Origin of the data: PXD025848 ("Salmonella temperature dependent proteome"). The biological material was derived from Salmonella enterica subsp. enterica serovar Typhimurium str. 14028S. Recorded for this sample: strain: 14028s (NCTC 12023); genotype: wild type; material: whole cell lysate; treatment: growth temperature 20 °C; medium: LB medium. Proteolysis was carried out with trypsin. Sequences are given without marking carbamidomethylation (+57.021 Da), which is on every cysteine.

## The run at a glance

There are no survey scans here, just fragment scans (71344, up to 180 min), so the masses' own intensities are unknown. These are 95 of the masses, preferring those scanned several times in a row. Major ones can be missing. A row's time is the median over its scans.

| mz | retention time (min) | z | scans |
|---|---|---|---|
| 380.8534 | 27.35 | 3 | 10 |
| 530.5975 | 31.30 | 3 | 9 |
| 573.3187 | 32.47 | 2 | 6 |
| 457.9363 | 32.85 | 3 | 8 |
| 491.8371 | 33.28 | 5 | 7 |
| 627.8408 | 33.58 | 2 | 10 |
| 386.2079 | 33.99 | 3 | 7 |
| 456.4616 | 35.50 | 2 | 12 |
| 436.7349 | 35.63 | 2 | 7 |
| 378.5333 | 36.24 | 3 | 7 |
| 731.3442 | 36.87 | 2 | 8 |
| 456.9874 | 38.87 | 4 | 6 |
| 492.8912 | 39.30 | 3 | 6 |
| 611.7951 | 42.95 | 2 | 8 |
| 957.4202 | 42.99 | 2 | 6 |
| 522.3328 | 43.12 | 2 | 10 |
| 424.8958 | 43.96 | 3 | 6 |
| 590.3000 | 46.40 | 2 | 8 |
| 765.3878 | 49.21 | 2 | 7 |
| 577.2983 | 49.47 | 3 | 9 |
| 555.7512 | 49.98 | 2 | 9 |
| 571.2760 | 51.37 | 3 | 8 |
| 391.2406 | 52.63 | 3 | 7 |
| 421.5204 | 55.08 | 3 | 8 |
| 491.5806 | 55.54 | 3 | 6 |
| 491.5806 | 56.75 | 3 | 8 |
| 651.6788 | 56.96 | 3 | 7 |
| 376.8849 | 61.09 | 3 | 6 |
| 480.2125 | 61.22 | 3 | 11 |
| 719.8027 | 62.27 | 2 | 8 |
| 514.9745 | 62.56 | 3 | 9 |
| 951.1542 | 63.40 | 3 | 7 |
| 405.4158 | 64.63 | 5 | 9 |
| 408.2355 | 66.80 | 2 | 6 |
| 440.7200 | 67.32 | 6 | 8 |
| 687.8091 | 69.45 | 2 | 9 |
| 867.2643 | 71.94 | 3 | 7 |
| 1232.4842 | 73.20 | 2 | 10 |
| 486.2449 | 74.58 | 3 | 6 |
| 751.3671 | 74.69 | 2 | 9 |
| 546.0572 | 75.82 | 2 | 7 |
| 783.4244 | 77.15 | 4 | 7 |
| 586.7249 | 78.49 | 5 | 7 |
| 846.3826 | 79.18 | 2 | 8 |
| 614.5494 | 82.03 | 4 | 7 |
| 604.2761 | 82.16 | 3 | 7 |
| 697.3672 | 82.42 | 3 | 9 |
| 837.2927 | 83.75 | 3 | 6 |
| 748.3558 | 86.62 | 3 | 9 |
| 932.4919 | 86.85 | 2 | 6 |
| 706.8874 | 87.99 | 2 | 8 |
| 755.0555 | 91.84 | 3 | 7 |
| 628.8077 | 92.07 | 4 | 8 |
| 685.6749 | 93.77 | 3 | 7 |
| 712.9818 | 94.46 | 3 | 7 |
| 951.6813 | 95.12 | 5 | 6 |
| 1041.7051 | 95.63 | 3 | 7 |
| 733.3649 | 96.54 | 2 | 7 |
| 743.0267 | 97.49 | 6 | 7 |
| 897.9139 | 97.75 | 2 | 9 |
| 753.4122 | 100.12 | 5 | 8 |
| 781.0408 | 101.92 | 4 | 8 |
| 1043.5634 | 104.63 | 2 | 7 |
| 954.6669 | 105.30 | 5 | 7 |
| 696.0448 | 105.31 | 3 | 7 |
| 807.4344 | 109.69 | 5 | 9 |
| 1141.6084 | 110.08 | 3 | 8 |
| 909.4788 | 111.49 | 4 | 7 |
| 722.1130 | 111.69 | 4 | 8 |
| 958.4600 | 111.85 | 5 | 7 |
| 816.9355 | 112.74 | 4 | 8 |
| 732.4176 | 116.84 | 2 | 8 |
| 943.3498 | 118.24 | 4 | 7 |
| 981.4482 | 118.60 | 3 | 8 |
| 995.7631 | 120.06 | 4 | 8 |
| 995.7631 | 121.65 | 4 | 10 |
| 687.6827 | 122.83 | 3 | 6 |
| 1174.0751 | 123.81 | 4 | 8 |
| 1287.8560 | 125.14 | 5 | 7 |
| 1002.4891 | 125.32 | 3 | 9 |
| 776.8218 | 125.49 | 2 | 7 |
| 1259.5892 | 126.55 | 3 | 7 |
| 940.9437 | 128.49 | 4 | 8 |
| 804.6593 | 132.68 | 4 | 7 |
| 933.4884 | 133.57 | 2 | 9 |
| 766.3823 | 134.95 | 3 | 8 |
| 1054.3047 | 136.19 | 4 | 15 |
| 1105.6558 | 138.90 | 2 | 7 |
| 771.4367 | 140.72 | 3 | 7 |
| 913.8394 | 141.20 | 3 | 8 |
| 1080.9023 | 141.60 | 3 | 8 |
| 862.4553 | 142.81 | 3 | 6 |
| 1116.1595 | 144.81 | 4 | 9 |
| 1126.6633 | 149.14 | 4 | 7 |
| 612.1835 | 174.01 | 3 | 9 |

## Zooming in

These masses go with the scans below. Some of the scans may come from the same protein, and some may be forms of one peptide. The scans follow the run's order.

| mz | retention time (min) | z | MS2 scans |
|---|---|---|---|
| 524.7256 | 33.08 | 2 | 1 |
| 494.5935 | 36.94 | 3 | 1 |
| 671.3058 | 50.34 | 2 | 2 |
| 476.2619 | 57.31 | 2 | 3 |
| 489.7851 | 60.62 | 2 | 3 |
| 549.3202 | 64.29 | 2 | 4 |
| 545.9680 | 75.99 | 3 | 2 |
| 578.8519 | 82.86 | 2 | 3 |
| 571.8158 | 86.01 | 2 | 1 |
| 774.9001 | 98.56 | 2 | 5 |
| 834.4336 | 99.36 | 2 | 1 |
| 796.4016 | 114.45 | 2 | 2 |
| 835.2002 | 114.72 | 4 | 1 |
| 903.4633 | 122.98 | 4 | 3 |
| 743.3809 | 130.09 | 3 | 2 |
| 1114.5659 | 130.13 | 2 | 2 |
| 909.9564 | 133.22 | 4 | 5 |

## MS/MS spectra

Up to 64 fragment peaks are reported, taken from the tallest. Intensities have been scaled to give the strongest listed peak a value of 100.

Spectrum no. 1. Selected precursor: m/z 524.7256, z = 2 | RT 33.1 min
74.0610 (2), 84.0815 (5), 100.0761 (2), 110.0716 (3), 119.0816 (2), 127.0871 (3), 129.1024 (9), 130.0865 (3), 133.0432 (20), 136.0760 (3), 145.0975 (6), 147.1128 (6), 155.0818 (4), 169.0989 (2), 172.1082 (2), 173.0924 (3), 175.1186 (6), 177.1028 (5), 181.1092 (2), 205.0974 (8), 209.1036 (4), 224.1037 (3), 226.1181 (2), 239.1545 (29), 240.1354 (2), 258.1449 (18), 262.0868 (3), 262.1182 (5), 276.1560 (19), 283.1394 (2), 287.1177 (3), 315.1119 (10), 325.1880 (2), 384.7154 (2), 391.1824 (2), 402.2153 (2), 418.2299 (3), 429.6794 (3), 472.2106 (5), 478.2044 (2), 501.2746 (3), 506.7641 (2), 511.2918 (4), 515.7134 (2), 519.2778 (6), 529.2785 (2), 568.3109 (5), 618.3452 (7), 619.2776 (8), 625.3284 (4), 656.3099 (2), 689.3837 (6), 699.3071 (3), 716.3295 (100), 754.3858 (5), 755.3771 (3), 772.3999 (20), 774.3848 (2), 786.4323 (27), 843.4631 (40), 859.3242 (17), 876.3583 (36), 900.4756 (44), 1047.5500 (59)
Likeliest peptide: ATCPFCHR (98%)
From: Glutaredoxin (grxC, A0A0F6B8J8)
Marked peaks: 175.1186 (y1+ +R) | 472.2106 (y3+ +CH) | 619.2776 (y4+ +F) | 716.3295 (y5+ +P) | 876.3583 (y6+ +C) | 173.0924 (b2+ +AT) | 699.3071 (y5-NH3+) | 859.3242 (y6-NH3+) | 155.0818 (b2-H2O+) | 315.1119 (b3-H2O+) | 145.0975 (a2+) | 74.0610 (immonium T) | 110.0716 (immonium H) | 133.0432 (immonium C(cam))
Looks chimeric with: FGGPAVKDEK, charge 2, m/z 524.28; its peaks: 147.1128 (y1+) | 205.0974 (b2+) | 262.1182 (b3+) | 276.1560 (y2+) | 391.1824 (y3+) | 519.2778 (y4+) | 529.2785 (b6+) | 618.3452 (y5+) | 689.3837 (y6+) | 772.3999 (b8+) | 786.4323 (y7+) | 843.4631 (y8+) | 900.4756 (y9+)

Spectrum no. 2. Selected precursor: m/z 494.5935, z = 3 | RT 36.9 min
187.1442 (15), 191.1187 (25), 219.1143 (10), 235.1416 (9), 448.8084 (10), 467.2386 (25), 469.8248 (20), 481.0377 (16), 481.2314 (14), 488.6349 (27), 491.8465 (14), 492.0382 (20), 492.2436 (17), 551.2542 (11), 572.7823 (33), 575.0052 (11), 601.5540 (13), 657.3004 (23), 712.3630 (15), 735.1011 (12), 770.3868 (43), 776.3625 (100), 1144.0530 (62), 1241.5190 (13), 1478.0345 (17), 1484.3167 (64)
Likeliest peptide: no reliable match

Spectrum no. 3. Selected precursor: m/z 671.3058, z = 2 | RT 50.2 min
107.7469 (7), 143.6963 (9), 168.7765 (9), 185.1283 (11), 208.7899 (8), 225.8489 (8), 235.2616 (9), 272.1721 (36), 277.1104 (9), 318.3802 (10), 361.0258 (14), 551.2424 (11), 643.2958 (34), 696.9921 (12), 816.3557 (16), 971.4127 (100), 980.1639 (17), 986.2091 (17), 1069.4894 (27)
Likeliest peptide: ALADPCAPCNPR (90%)
From: Alcohol dehydrogenase (STM14_4863, A0A0F6B9L8)
Marked peaks: 272.1721 (y2+ +PR) | 643.2958 (y5+ +PCN) | 971.4127 (y8+ +PCA) | 185.1283 (b2+ +AL)

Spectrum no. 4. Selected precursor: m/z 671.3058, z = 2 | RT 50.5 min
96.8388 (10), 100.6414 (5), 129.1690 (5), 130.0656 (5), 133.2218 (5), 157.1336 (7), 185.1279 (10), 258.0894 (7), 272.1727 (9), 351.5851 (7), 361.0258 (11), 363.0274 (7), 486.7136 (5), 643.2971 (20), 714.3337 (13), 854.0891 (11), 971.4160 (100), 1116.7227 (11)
Same precursor as scan 3 and at about the same time. Shared peaks include scan 3's b2+, y2+, y5+ and y8+.
Likeliest peptide: ALADPCAPCNPR (90%)
From: Alcohol dehydrogenase (STM14_4863, A0A0F6B9L8)
Marked peaks: 272.1727 (y2+ +PR) | 643.2971 (y5+ +PCN) | 714.3337 (y6+ +A) | 971.4160 (y8+ +PC) | 185.1279 (b2+ +AL) | 157.1336 (a2+) | 258.0894 (internal-PC)

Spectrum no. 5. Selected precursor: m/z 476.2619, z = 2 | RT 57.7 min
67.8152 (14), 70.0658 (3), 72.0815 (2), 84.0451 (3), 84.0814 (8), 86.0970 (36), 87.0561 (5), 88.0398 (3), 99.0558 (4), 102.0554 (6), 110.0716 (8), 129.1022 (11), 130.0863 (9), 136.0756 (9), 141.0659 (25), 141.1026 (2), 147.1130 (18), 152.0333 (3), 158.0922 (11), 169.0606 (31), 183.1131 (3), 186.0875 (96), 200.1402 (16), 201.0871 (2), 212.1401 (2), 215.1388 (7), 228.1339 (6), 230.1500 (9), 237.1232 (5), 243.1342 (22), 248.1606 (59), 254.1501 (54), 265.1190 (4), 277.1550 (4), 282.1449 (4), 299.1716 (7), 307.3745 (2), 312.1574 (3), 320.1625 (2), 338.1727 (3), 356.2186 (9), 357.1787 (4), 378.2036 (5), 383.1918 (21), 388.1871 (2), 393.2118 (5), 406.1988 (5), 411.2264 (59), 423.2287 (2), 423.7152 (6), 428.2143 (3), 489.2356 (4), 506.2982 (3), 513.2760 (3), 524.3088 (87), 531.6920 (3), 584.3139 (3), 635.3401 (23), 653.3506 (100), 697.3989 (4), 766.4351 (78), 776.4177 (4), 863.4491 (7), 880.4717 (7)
Likeliest peptide: ANIEIYTK (99%)
From: Glutaredoxin (grxC, A0A0F6B8J8)
Marked peaks: 147.1130 (y1+ +K) | 248.1606 (y2+ +T) | 411.2264 (y3+ +Y) | 524.3088 (y4+ +I) | 653.3506 (y5+ +E) | 766.4351 (y6+ +I) | 880.4717 (y7+ +N) | 186.0875 (b2+ +AN) | 299.1716 (b3+ +I) | 428.2143 (b4+ +E) | 129.1022 (y1-H2O+) | 130.0863 (y1-NH3+) | 230.1500 (y2-H2O+) | 393.2118 (y3-H2O+) | 506.2982 (y4-H2O+) | 635.3401 (y5-H2O+) | 863.4491 (y7-NH3+) | 169.0606 (b2-NH3+) | 282.1449 (b3-NH3+) | 158.0922 (a2+) | 200.1402 (internal-NI-CO) | 215.1388 (internal-IE-CO) | 228.1339 (internal-NI) | 237.1232 (internal-YT-CO) | 243.1342 (internal-IE) | 265.1190 (internal-YT) | 277.1550 (internal-IY) | 356.2186 (internal-IEI) | 357.1787 (internal-NIE) | 378.2036 (internal-IYT) | 388.1871 (internal-EIY-H2O) | 406.1988 (internal-EIY) | 84.0451 (immonium E-H2O) | 84.0814 (immonium K-NH3) | 86.0970 (immonium L/I) | 87.0561 (immonium N) | 102.0554 (immonium E) | 136.0756 (immonium Y)

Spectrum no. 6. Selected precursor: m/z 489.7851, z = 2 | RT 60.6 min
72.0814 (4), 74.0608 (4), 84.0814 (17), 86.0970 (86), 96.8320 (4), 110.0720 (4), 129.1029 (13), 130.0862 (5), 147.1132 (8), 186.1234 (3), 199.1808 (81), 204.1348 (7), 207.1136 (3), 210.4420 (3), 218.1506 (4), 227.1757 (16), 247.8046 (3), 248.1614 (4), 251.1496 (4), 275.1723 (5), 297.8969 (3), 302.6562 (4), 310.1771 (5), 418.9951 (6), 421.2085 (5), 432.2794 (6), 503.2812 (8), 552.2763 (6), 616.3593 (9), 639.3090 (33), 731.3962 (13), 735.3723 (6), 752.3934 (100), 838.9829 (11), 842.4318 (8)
Likeliest peptide: LILSNQYK (90%)
From: UPF0304 protein YfbU (yfbU, P60817)
Marked peaks: 147.1132 (y1+ +K) | 310.1771 (y2+ +Y) | 552.2763 (y4+ +NQ) | 639.3090 (y5+ +S) | 752.3934 (y6+ +L) | 227.1757 (b2+ +LI) | 129.1029 (y1-H2O+) | 130.0862 (y1-NH3+) | 421.2085 (y3-NH3+) | 735.3723 (y6-NH3+) | 199.1808 (a2+) | 84.0814 (immonium K-NH3) | 86.0970 (immonium L/I)

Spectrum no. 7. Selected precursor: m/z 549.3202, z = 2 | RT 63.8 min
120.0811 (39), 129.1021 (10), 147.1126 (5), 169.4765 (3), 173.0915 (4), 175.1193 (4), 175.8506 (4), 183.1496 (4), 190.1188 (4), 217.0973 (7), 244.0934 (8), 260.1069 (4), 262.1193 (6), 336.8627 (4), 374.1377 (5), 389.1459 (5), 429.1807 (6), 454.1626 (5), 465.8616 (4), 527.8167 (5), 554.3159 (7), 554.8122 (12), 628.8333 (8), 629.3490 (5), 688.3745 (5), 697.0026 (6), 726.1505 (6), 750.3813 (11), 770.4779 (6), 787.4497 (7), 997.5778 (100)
Likeliest peptide: none found

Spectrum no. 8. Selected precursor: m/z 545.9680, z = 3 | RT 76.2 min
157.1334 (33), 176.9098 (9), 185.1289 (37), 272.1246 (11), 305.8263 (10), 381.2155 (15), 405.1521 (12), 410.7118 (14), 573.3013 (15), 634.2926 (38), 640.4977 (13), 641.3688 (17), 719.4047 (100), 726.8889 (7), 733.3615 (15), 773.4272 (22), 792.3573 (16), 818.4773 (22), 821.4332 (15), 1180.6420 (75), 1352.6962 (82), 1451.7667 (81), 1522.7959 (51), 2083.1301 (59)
Likeliest peptide: LAVGDPQHVPAGIYAK (90%)
From: Molybdate transporter periplasmic protein (modA, A0A0F6AYT2)
Marked peaks: 381.2155 (y3+ +YAK) | 719.4047 (y7+) | 818.4773 (y8+ +V) | 1180.6420 (y11+ +PQH) | 1352.6962 (y13+ +GD) | 1451.7667 (y14+ +V) | 1522.7959 (y15+ +A) | 185.1289 (b2+ +LA) | 157.1334 (a2+) | 272.1246 (internal-VGD) | 573.3013 (internal-PAGIYA)

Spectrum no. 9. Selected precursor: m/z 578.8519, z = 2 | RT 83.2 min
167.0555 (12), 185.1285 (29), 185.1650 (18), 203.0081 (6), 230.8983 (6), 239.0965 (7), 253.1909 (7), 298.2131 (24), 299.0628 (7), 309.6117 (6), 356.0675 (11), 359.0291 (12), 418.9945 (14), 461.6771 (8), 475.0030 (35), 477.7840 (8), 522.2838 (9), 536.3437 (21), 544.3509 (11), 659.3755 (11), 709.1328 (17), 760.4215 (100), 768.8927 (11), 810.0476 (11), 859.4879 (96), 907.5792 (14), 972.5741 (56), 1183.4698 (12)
Likeliest peptide: ALIVTDGQLVK (99%)
From: Alcohol dehydrogenase (STM14_4863, A0A0F6B9L8)
Marked peaks: 544.3509 (y5+) | 659.3755 (y6+ +D) | 760.4215 (y7+ +T) | 859.4879 (y8+ +V) | 972.5741 (y9+ +I) | 185.1285 (b2+ +AL) | 298.2131 (b3+ +I) | 477.7840 (y9-H2O++)

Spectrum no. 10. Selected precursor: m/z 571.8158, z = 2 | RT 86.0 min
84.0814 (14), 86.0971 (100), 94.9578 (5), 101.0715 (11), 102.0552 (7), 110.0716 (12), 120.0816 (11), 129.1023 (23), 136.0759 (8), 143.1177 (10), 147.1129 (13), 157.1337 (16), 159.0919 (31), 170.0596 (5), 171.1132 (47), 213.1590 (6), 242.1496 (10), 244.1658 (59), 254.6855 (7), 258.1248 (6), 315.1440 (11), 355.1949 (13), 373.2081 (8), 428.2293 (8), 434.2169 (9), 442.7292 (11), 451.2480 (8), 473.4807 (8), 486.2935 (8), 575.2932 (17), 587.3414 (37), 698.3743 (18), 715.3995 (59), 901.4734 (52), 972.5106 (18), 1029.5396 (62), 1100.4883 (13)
Likeliest peptide: LGAWQTLEPK (99%)
From: Molybdate transporter periplasmic protein (modA, A0A0F6AYT2)
Marked peaks: 147.1129 (y1+ +K) | 244.1658 (y2+ +P) | 373.2081 (y3+ +E) | 486.2935 (y4+ +L) | 587.3414 (y5+ +T) | 715.3995 (y6+ +Q) | 901.4734 (y7+ +W) | 451.2480 (y7++) | 972.5106 (y8+ +A) | 1029.5396 (y9+ +G) | 171.1132 (b2+ +LG) | 242.1496 (b3+ +A) | 428.2293 (b4+ +W) | 129.1023 (y1-H2O+) | 355.1949 (y3-H2O+) | 698.3743 (y6-NH3+) | 442.7292 (y7-NH3++) | 143.1177 (a2+) | 258.1248 (internal-AW) | 315.1440 (internal-WQ) | 84.0814 (immonium K-NH3) | 86.0971 (immonium L/I) | 101.0715 (immonium Q) | 102.0552 (immonium E) | 159.0919 (immonium W)

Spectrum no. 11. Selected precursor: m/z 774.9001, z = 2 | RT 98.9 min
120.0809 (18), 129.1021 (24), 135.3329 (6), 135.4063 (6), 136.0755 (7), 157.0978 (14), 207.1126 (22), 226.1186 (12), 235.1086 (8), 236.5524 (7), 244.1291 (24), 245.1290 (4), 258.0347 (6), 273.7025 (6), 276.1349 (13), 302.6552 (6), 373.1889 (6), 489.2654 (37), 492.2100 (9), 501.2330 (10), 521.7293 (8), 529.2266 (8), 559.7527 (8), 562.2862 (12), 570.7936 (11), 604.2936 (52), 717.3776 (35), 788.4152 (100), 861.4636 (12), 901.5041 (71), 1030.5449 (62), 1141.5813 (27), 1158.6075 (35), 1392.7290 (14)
Likeliest peptide: GVSFQEIAIDGDAVK (99%)
From: Glutaredoxin (grxC, A0A0F6B8J8)
Marked peaks: 489.2654 (y5+) | 604.2936 (y6+ +D) | 717.3776 (y7+ +I) | 788.4152 (y8+ +A) | 901.5041 (y9+ +I) | 1030.5449 (y10+ +E) | 1158.6075 (y11+ +Q) | 157.0978 (b2+ +GV) | 244.1291 (b3+ +S) | 1141.5813 (y11-NH3+) | 570.7936 (y11-H2O++) | 226.1186 (b3-H2O+) | 373.1889 (b4-H2O+) | 129.1021 (a2+) | 207.1126 (internal-SF-CO) | 235.1086 (internal-SF) | 276.1349 (internal-FQ) | 492.2100 (internal-SFQE) | 120.0809 (immonium F)

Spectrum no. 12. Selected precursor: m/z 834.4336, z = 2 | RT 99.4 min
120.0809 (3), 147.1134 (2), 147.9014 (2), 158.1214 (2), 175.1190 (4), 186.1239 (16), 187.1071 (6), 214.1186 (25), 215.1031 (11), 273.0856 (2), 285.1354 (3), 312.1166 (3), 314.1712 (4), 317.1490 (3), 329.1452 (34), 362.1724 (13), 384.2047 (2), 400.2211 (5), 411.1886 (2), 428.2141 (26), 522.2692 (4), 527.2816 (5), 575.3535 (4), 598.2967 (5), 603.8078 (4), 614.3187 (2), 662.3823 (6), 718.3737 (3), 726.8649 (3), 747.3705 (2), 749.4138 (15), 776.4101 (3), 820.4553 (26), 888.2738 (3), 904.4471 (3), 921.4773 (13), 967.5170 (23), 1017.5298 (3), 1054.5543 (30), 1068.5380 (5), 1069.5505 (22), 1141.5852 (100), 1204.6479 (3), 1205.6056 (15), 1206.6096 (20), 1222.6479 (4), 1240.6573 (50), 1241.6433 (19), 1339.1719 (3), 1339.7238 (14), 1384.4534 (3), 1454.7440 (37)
Likeliest peptide: NVDVVSSFASSSTLVR (99%)
From: Molybdate transporter periplasmic protein (modA, A0A0F6AYT2)
Marked peaks: 175.1190 (y1+ +R) | 575.3535 (y5+) | 662.3823 (y6+ +S) | 749.4138 (y7+ +S) | 820.4553 (y8+ +A) | 967.5170 (y9+ +F) | 1054.5543 (y10+ +S) | 1141.5852 (y11+ +S) | 1240.6573 (y12+ +V) | 1339.7238 (y13+ +V) | 1454.7440 (y14+ +D) | 214.1186 (b2+ +NV) | 329.1452 (b3+ +D) | 428.2141 (b4+ +V) | 527.2816 (b5+ +V) | 614.3187 (b6+ +S) | 1222.6479 (y12-H2O+) | 312.1166 (b3-NH3+) | 411.1886 (b4-NH3+) | 186.1239 (a2+) | 400.2211 (a4+) | 187.1071 (internal-VS) | 314.1712 (internal-VDV) | 120.0809 (immonium F)
Looks chimeric with: DVFVHFSAIQGNGFK, charge 2, m/z 833.42; its peaks: 147.1134 (y1+) | 215.1031 (b2+) | 362.1724 (b3+) | 522.2692 (y5+) | 598.2967 (b5+) | 921.4773 (y9+) | 1205.6056 (y11+)

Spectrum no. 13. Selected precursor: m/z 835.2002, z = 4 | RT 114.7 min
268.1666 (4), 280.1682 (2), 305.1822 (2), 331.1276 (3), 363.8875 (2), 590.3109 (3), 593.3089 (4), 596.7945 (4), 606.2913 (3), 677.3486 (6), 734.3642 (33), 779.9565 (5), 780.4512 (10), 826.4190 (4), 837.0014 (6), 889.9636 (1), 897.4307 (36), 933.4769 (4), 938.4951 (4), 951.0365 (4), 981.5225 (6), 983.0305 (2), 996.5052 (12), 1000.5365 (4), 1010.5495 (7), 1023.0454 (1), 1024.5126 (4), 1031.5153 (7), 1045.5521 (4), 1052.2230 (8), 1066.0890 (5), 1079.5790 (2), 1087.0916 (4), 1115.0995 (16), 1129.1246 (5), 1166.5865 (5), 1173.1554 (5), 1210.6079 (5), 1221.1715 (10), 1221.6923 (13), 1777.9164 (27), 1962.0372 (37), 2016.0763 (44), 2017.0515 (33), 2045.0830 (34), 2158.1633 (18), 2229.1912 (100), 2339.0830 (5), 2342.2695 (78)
Likeliest peptide: LAPGEDVRGALALVERNEAPLGIVYGSDAVASK (90%)
From: Molybdate transporter periplasmic protein (modA, A0A0F6AYT2)
Marked peaks: 305.1822 (y3+ +ASK) | 590.3109 (y6+ +DAV) | 677.3486 (y7+ +S) | 734.3642 (y8+ +G) | 897.4307 (y9+ +Y) | 996.5052 (y10+ +V) | 1166.5865 (y12+ +GI) | 1000.5365 (y29+++) | 1079.5790 (b11+) | 1962.0372 (b19+) | 981.5225 (b19++) | 2229.1912 (b22+ +PLG) | 1115.0995 (b22++) | 2342.2695 (b23+ +I) | 1221.1715 (b24++ +V) | 268.1666 (internal-PLG)

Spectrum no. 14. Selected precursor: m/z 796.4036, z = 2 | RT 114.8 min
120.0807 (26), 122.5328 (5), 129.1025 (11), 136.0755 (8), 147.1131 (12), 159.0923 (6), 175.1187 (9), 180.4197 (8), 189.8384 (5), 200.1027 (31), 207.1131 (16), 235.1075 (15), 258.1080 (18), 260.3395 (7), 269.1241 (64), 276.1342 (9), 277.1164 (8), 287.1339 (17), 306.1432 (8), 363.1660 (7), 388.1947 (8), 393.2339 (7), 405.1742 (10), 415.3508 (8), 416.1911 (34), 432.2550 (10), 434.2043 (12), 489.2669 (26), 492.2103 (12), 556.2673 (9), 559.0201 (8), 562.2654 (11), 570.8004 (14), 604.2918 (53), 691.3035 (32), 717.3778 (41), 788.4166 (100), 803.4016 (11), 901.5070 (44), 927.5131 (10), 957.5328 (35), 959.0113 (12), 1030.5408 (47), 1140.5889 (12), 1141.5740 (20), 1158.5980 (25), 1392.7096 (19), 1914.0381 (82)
Against scan 11, the neutral mass is about 43.01 Da heavier. The peaks in common include that scan's y5+, y6+, y7+, y8+, y9+, y10+ and y11+. Moved by the same mass: that scan's b2+ to 200.1027, b3+ to 287.1339.
Likeliest peptide: [+43.0058]-GVSFQEIAIDGDAVK (85%)
From: Glutaredoxin (grxC, A0A0F6B8J8)
Marked peaks: 147.1131 (y1+ +K) | 489.2669 (y5+) | 604.2918 (y6+ +D) | 717.3778 (y7+ +I) | 788.4166 (y8+ +A) | 901.5070 (y9+ +I) | 1030.5408 (y10+ +E) | 1158.5980 (y11+ +Q) | 1392.7096 (y13+ +SF) | 200.1027 (b2+ +[+43.0058]-GV) | 287.1339 (b3+ +S) | 434.2043 (b4+ +F) | 562.2654 (b5+ +Q) | 691.3035 (b6+ +E) | 129.1025 (y1-H2O+) | 1140.5889 (y11-H2O+) | 1141.5740 (y11-NH3+) | 570.8004 (y11-H2O++) | 269.1241 (b3-H2O+) | 416.1911 (b4-H2O+) | 207.1131 (internal-SF-CO) | 235.1075 (internal-SF) | 258.1080 (internal-QE) | 276.1342 (internal-FQ) | 363.1660 (internal-SFQ) | 405.1742 (internal-FQE) | 492.2103 (internal-SFQE) | 120.0807 (immonium F)

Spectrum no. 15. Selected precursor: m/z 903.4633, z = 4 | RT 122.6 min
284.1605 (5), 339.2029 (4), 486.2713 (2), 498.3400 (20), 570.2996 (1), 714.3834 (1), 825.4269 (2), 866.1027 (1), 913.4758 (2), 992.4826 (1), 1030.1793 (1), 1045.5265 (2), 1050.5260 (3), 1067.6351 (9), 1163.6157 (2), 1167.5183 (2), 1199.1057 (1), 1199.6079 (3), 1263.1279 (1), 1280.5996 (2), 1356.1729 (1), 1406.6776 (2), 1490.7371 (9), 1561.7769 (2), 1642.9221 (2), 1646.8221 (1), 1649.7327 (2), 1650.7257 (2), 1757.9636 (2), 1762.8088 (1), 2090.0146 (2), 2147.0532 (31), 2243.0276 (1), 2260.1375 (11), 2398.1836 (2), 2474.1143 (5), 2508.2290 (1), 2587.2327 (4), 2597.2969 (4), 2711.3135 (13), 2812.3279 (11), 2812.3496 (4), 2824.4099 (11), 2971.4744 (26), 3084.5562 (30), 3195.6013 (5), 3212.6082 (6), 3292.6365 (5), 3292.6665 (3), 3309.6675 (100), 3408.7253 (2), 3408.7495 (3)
Likeliest peptide: TTVPQIFIDAQHIGGCDDLYALDARGGLDPLLR (99%)
From: Glutaredoxin (grxC, A0A0F6B8J8)
Marked peaks: 498.3400 (y4+) | 1067.6351 (y10+) | 1642.9221 (y15+) | 1757.9636 (y16+ +D) | 2090.0146 (y19+ +GCD) | 1045.5265 (y19++) | 2147.0532 (y20+ +G) | 2260.1375 (y21+ +I) | 1199.1057 (y22++ +H) | 1263.1279 (y23++ +Q) | 866.1027 (y24+++ +A) | 2711.3135 (y25+ +D) | 1356.1729 (y25++) | 2824.4099 (y26+ +I) | 2971.4744 (y27+ +F) | 3084.5562 (y28+ +I) | 3212.6082 (y29+ +Q) | 3309.6675 (y30+ +P) | 3408.7253 (y31+ +V) | 2508.2290 (y23-NH3+) | 3195.6013 (y29-NH3+) | 3292.6365 (y30-NH3+) | 1646.8221 (y30-NH3++) | 284.1605 (b3-H2O+) | 1490.7371 (b28-H2O++) | 339.2029 (internal-PQI) | 486.2713 (internal-PQIF) | 714.3834 (internal-PQIFID) | 1199.6079 (y22++ 13C)

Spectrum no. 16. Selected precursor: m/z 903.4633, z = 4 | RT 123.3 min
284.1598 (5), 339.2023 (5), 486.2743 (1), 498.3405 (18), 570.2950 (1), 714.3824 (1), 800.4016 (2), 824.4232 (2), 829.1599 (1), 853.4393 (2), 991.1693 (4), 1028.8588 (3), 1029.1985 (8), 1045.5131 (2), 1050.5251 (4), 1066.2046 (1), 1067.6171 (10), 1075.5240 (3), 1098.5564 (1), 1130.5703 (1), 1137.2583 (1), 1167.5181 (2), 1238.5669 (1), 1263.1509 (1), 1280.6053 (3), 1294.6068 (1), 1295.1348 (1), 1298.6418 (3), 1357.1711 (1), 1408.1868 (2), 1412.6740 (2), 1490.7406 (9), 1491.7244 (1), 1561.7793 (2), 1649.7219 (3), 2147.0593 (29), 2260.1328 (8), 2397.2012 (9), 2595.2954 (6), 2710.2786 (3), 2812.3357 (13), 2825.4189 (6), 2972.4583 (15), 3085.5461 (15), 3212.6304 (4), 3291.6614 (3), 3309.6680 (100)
Same precursor as scan 15. The peaks in common include scan 15's y4+, y10+, y19++, y20+, y21+, y23++, y29+ and y30+.
Likeliest peptide: TTVPQIFIDAQHIGGCDDLYALDARGGLDPLLR (90%)
From: Glutaredoxin (grxC, A0A0F6B8J8)
Marked peaks: 498.3405 (y4+) | 1067.6171 (y10+) | 1045.5131 (y19++) | 2147.0593 (y20+ +G) | 2260.1328 (y21+ +I) | 1130.5703 (y21++) | 2397.2012 (y22+ +H) | 1263.1509 (y23++ +Q) | 1298.6418 (y24++ +A) | 991.1693 (y27+++ +FID) | 1028.8588 (y28+++ +I) | 3212.6304 (y29+ +Q) | 3309.6680 (y30+ +P) | 3291.6614 (y30-H2O+) | 284.1598 (b3-H2O+) | 1561.7793 (b15-NH3+) | 1490.7406 (b28-H2O++) | 339.2023 (internal-PQI) | 486.2743 (internal-PQIF) | 714.3824 (internal-PQIFID) | 1029.1985 (y28+++ 13C)

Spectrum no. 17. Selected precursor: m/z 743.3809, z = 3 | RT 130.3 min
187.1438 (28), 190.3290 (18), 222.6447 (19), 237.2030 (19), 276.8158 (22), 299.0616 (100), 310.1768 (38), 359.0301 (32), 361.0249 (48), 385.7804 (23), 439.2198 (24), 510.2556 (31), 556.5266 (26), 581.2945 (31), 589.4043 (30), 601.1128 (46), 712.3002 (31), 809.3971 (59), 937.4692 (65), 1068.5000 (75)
Likeliest peptide: ITVFAAASLTNAMQDIAAEYK (90%)
From: Molybdate transporter periplasmic protein (modA, A0A0F6AYT2)
Marked peaks: 310.1768 (y2+ +YK) | 439.2198 (y3+ +E) | 510.2556 (y4+ +A) | 581.2945 (y5+ +A) | 809.3971 (y7+ +DI) | 937.4692 (y8+ +Q) | 1068.5000 (y9+ +M) | 187.1438 (a2+)

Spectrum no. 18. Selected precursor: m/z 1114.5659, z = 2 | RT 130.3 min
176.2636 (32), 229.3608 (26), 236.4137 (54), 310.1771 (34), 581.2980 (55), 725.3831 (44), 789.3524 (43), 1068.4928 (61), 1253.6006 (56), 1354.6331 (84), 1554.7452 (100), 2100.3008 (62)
Same neutral mass as scan 17, at another charge and at about the same time. Shared peaks include that scan's y2+, y5+ and y9+.
Likeliest peptide: ITVFAAASLTNAMQDIAAEYK (90%)
From: Molybdate transporter periplasmic protein (modA, A0A0F6AYT2)
Marked peaks: 310.1771 (y2+ +YK) | 581.2980 (y5+ +AAE) | 1068.4928 (y9+) | 1253.6006 (y11+ +NA) | 1354.6331 (y12+ +T) | 1554.7452 (y14+ +SL)

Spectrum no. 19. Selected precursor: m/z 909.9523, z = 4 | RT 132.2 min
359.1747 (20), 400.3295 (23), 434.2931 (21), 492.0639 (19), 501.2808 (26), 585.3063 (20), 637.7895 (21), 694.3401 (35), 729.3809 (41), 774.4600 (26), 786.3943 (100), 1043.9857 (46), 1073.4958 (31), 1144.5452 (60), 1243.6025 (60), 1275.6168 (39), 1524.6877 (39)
Likeliest peptide: unassigned
Part of the spectrum fits: NMITGAAQMDGAILVVAATDGPMPQTR, charge 3, m/z 910.45; its peaks: 359.1747 (b3+) | 501.2808 (y4+) | 786.3943 (y7+) | 1144.5452 (y11+) | 1243.6025 (y12+)

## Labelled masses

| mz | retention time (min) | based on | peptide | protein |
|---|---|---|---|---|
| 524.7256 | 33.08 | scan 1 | ATCPFCHR | grxC |
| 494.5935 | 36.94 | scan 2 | not assigned | - |
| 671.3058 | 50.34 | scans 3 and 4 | ALADPCAPCNPR | Alcohol dehydrogenase (A0A0F6B9L8) |
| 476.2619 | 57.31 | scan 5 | ANIEIYTK | grxC |
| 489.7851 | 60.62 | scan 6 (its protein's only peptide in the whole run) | LILSNQYK | yfbU (rests on one peptide) |
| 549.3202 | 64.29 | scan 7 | not assigned | - |
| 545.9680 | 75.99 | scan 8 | LAVGDPQHVPAGIYAK | modA |
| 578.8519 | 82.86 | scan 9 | ALIVTDGQLVK | Alcohol dehydrogenase (A0A0F6B9L8) |
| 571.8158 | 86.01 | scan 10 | LGAWQTLEPK | modA |
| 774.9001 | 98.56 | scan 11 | GVSFQEIAIDGDAVK | grxC |
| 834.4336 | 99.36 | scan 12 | NVDVVSSFASSSTLVR | modA |
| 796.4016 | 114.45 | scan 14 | [+43.0058]-GVSFQEIAIDGDAVK | grxC |
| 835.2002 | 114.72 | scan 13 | LAPGEDVRGALALVERNEAPLGIVYGSDAVASK | modA |
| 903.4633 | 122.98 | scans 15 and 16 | TTVPQIFIDAQHIGGCDDLYALDARGGLDPLLR | grxC |
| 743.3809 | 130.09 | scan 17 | ITVFAAASLTNAMQDIAAEYK | modA |
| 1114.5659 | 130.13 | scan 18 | ITVFAAASLTNAMQDIAAEYK | modA |
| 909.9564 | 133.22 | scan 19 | not assigned | - |

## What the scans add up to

- Scans 1, 5, 11, 14, 15 and 16: 4 peptides of Glutaredoxin (grxC, A0A0F6B8J8). These scans cover residues 2-17, 26-40 and 51-83 of its 83 residues.
- Scans 3, 4 and 9: 2 peptides of Alcohol dehydrogenase (STM14_4863, A0A0F6B9L8). These scans cover residues 68-78 and 391-402 of its 417 residues.
- Scans 8, 10, 12, 13, 17 and 18: 5 peptides of Molybdate transporter periplasmic protein (modA, A0A0F6AYT2). These scans cover residues 29-49, 53-68, 139-154 and 160-202 of its 257 residues.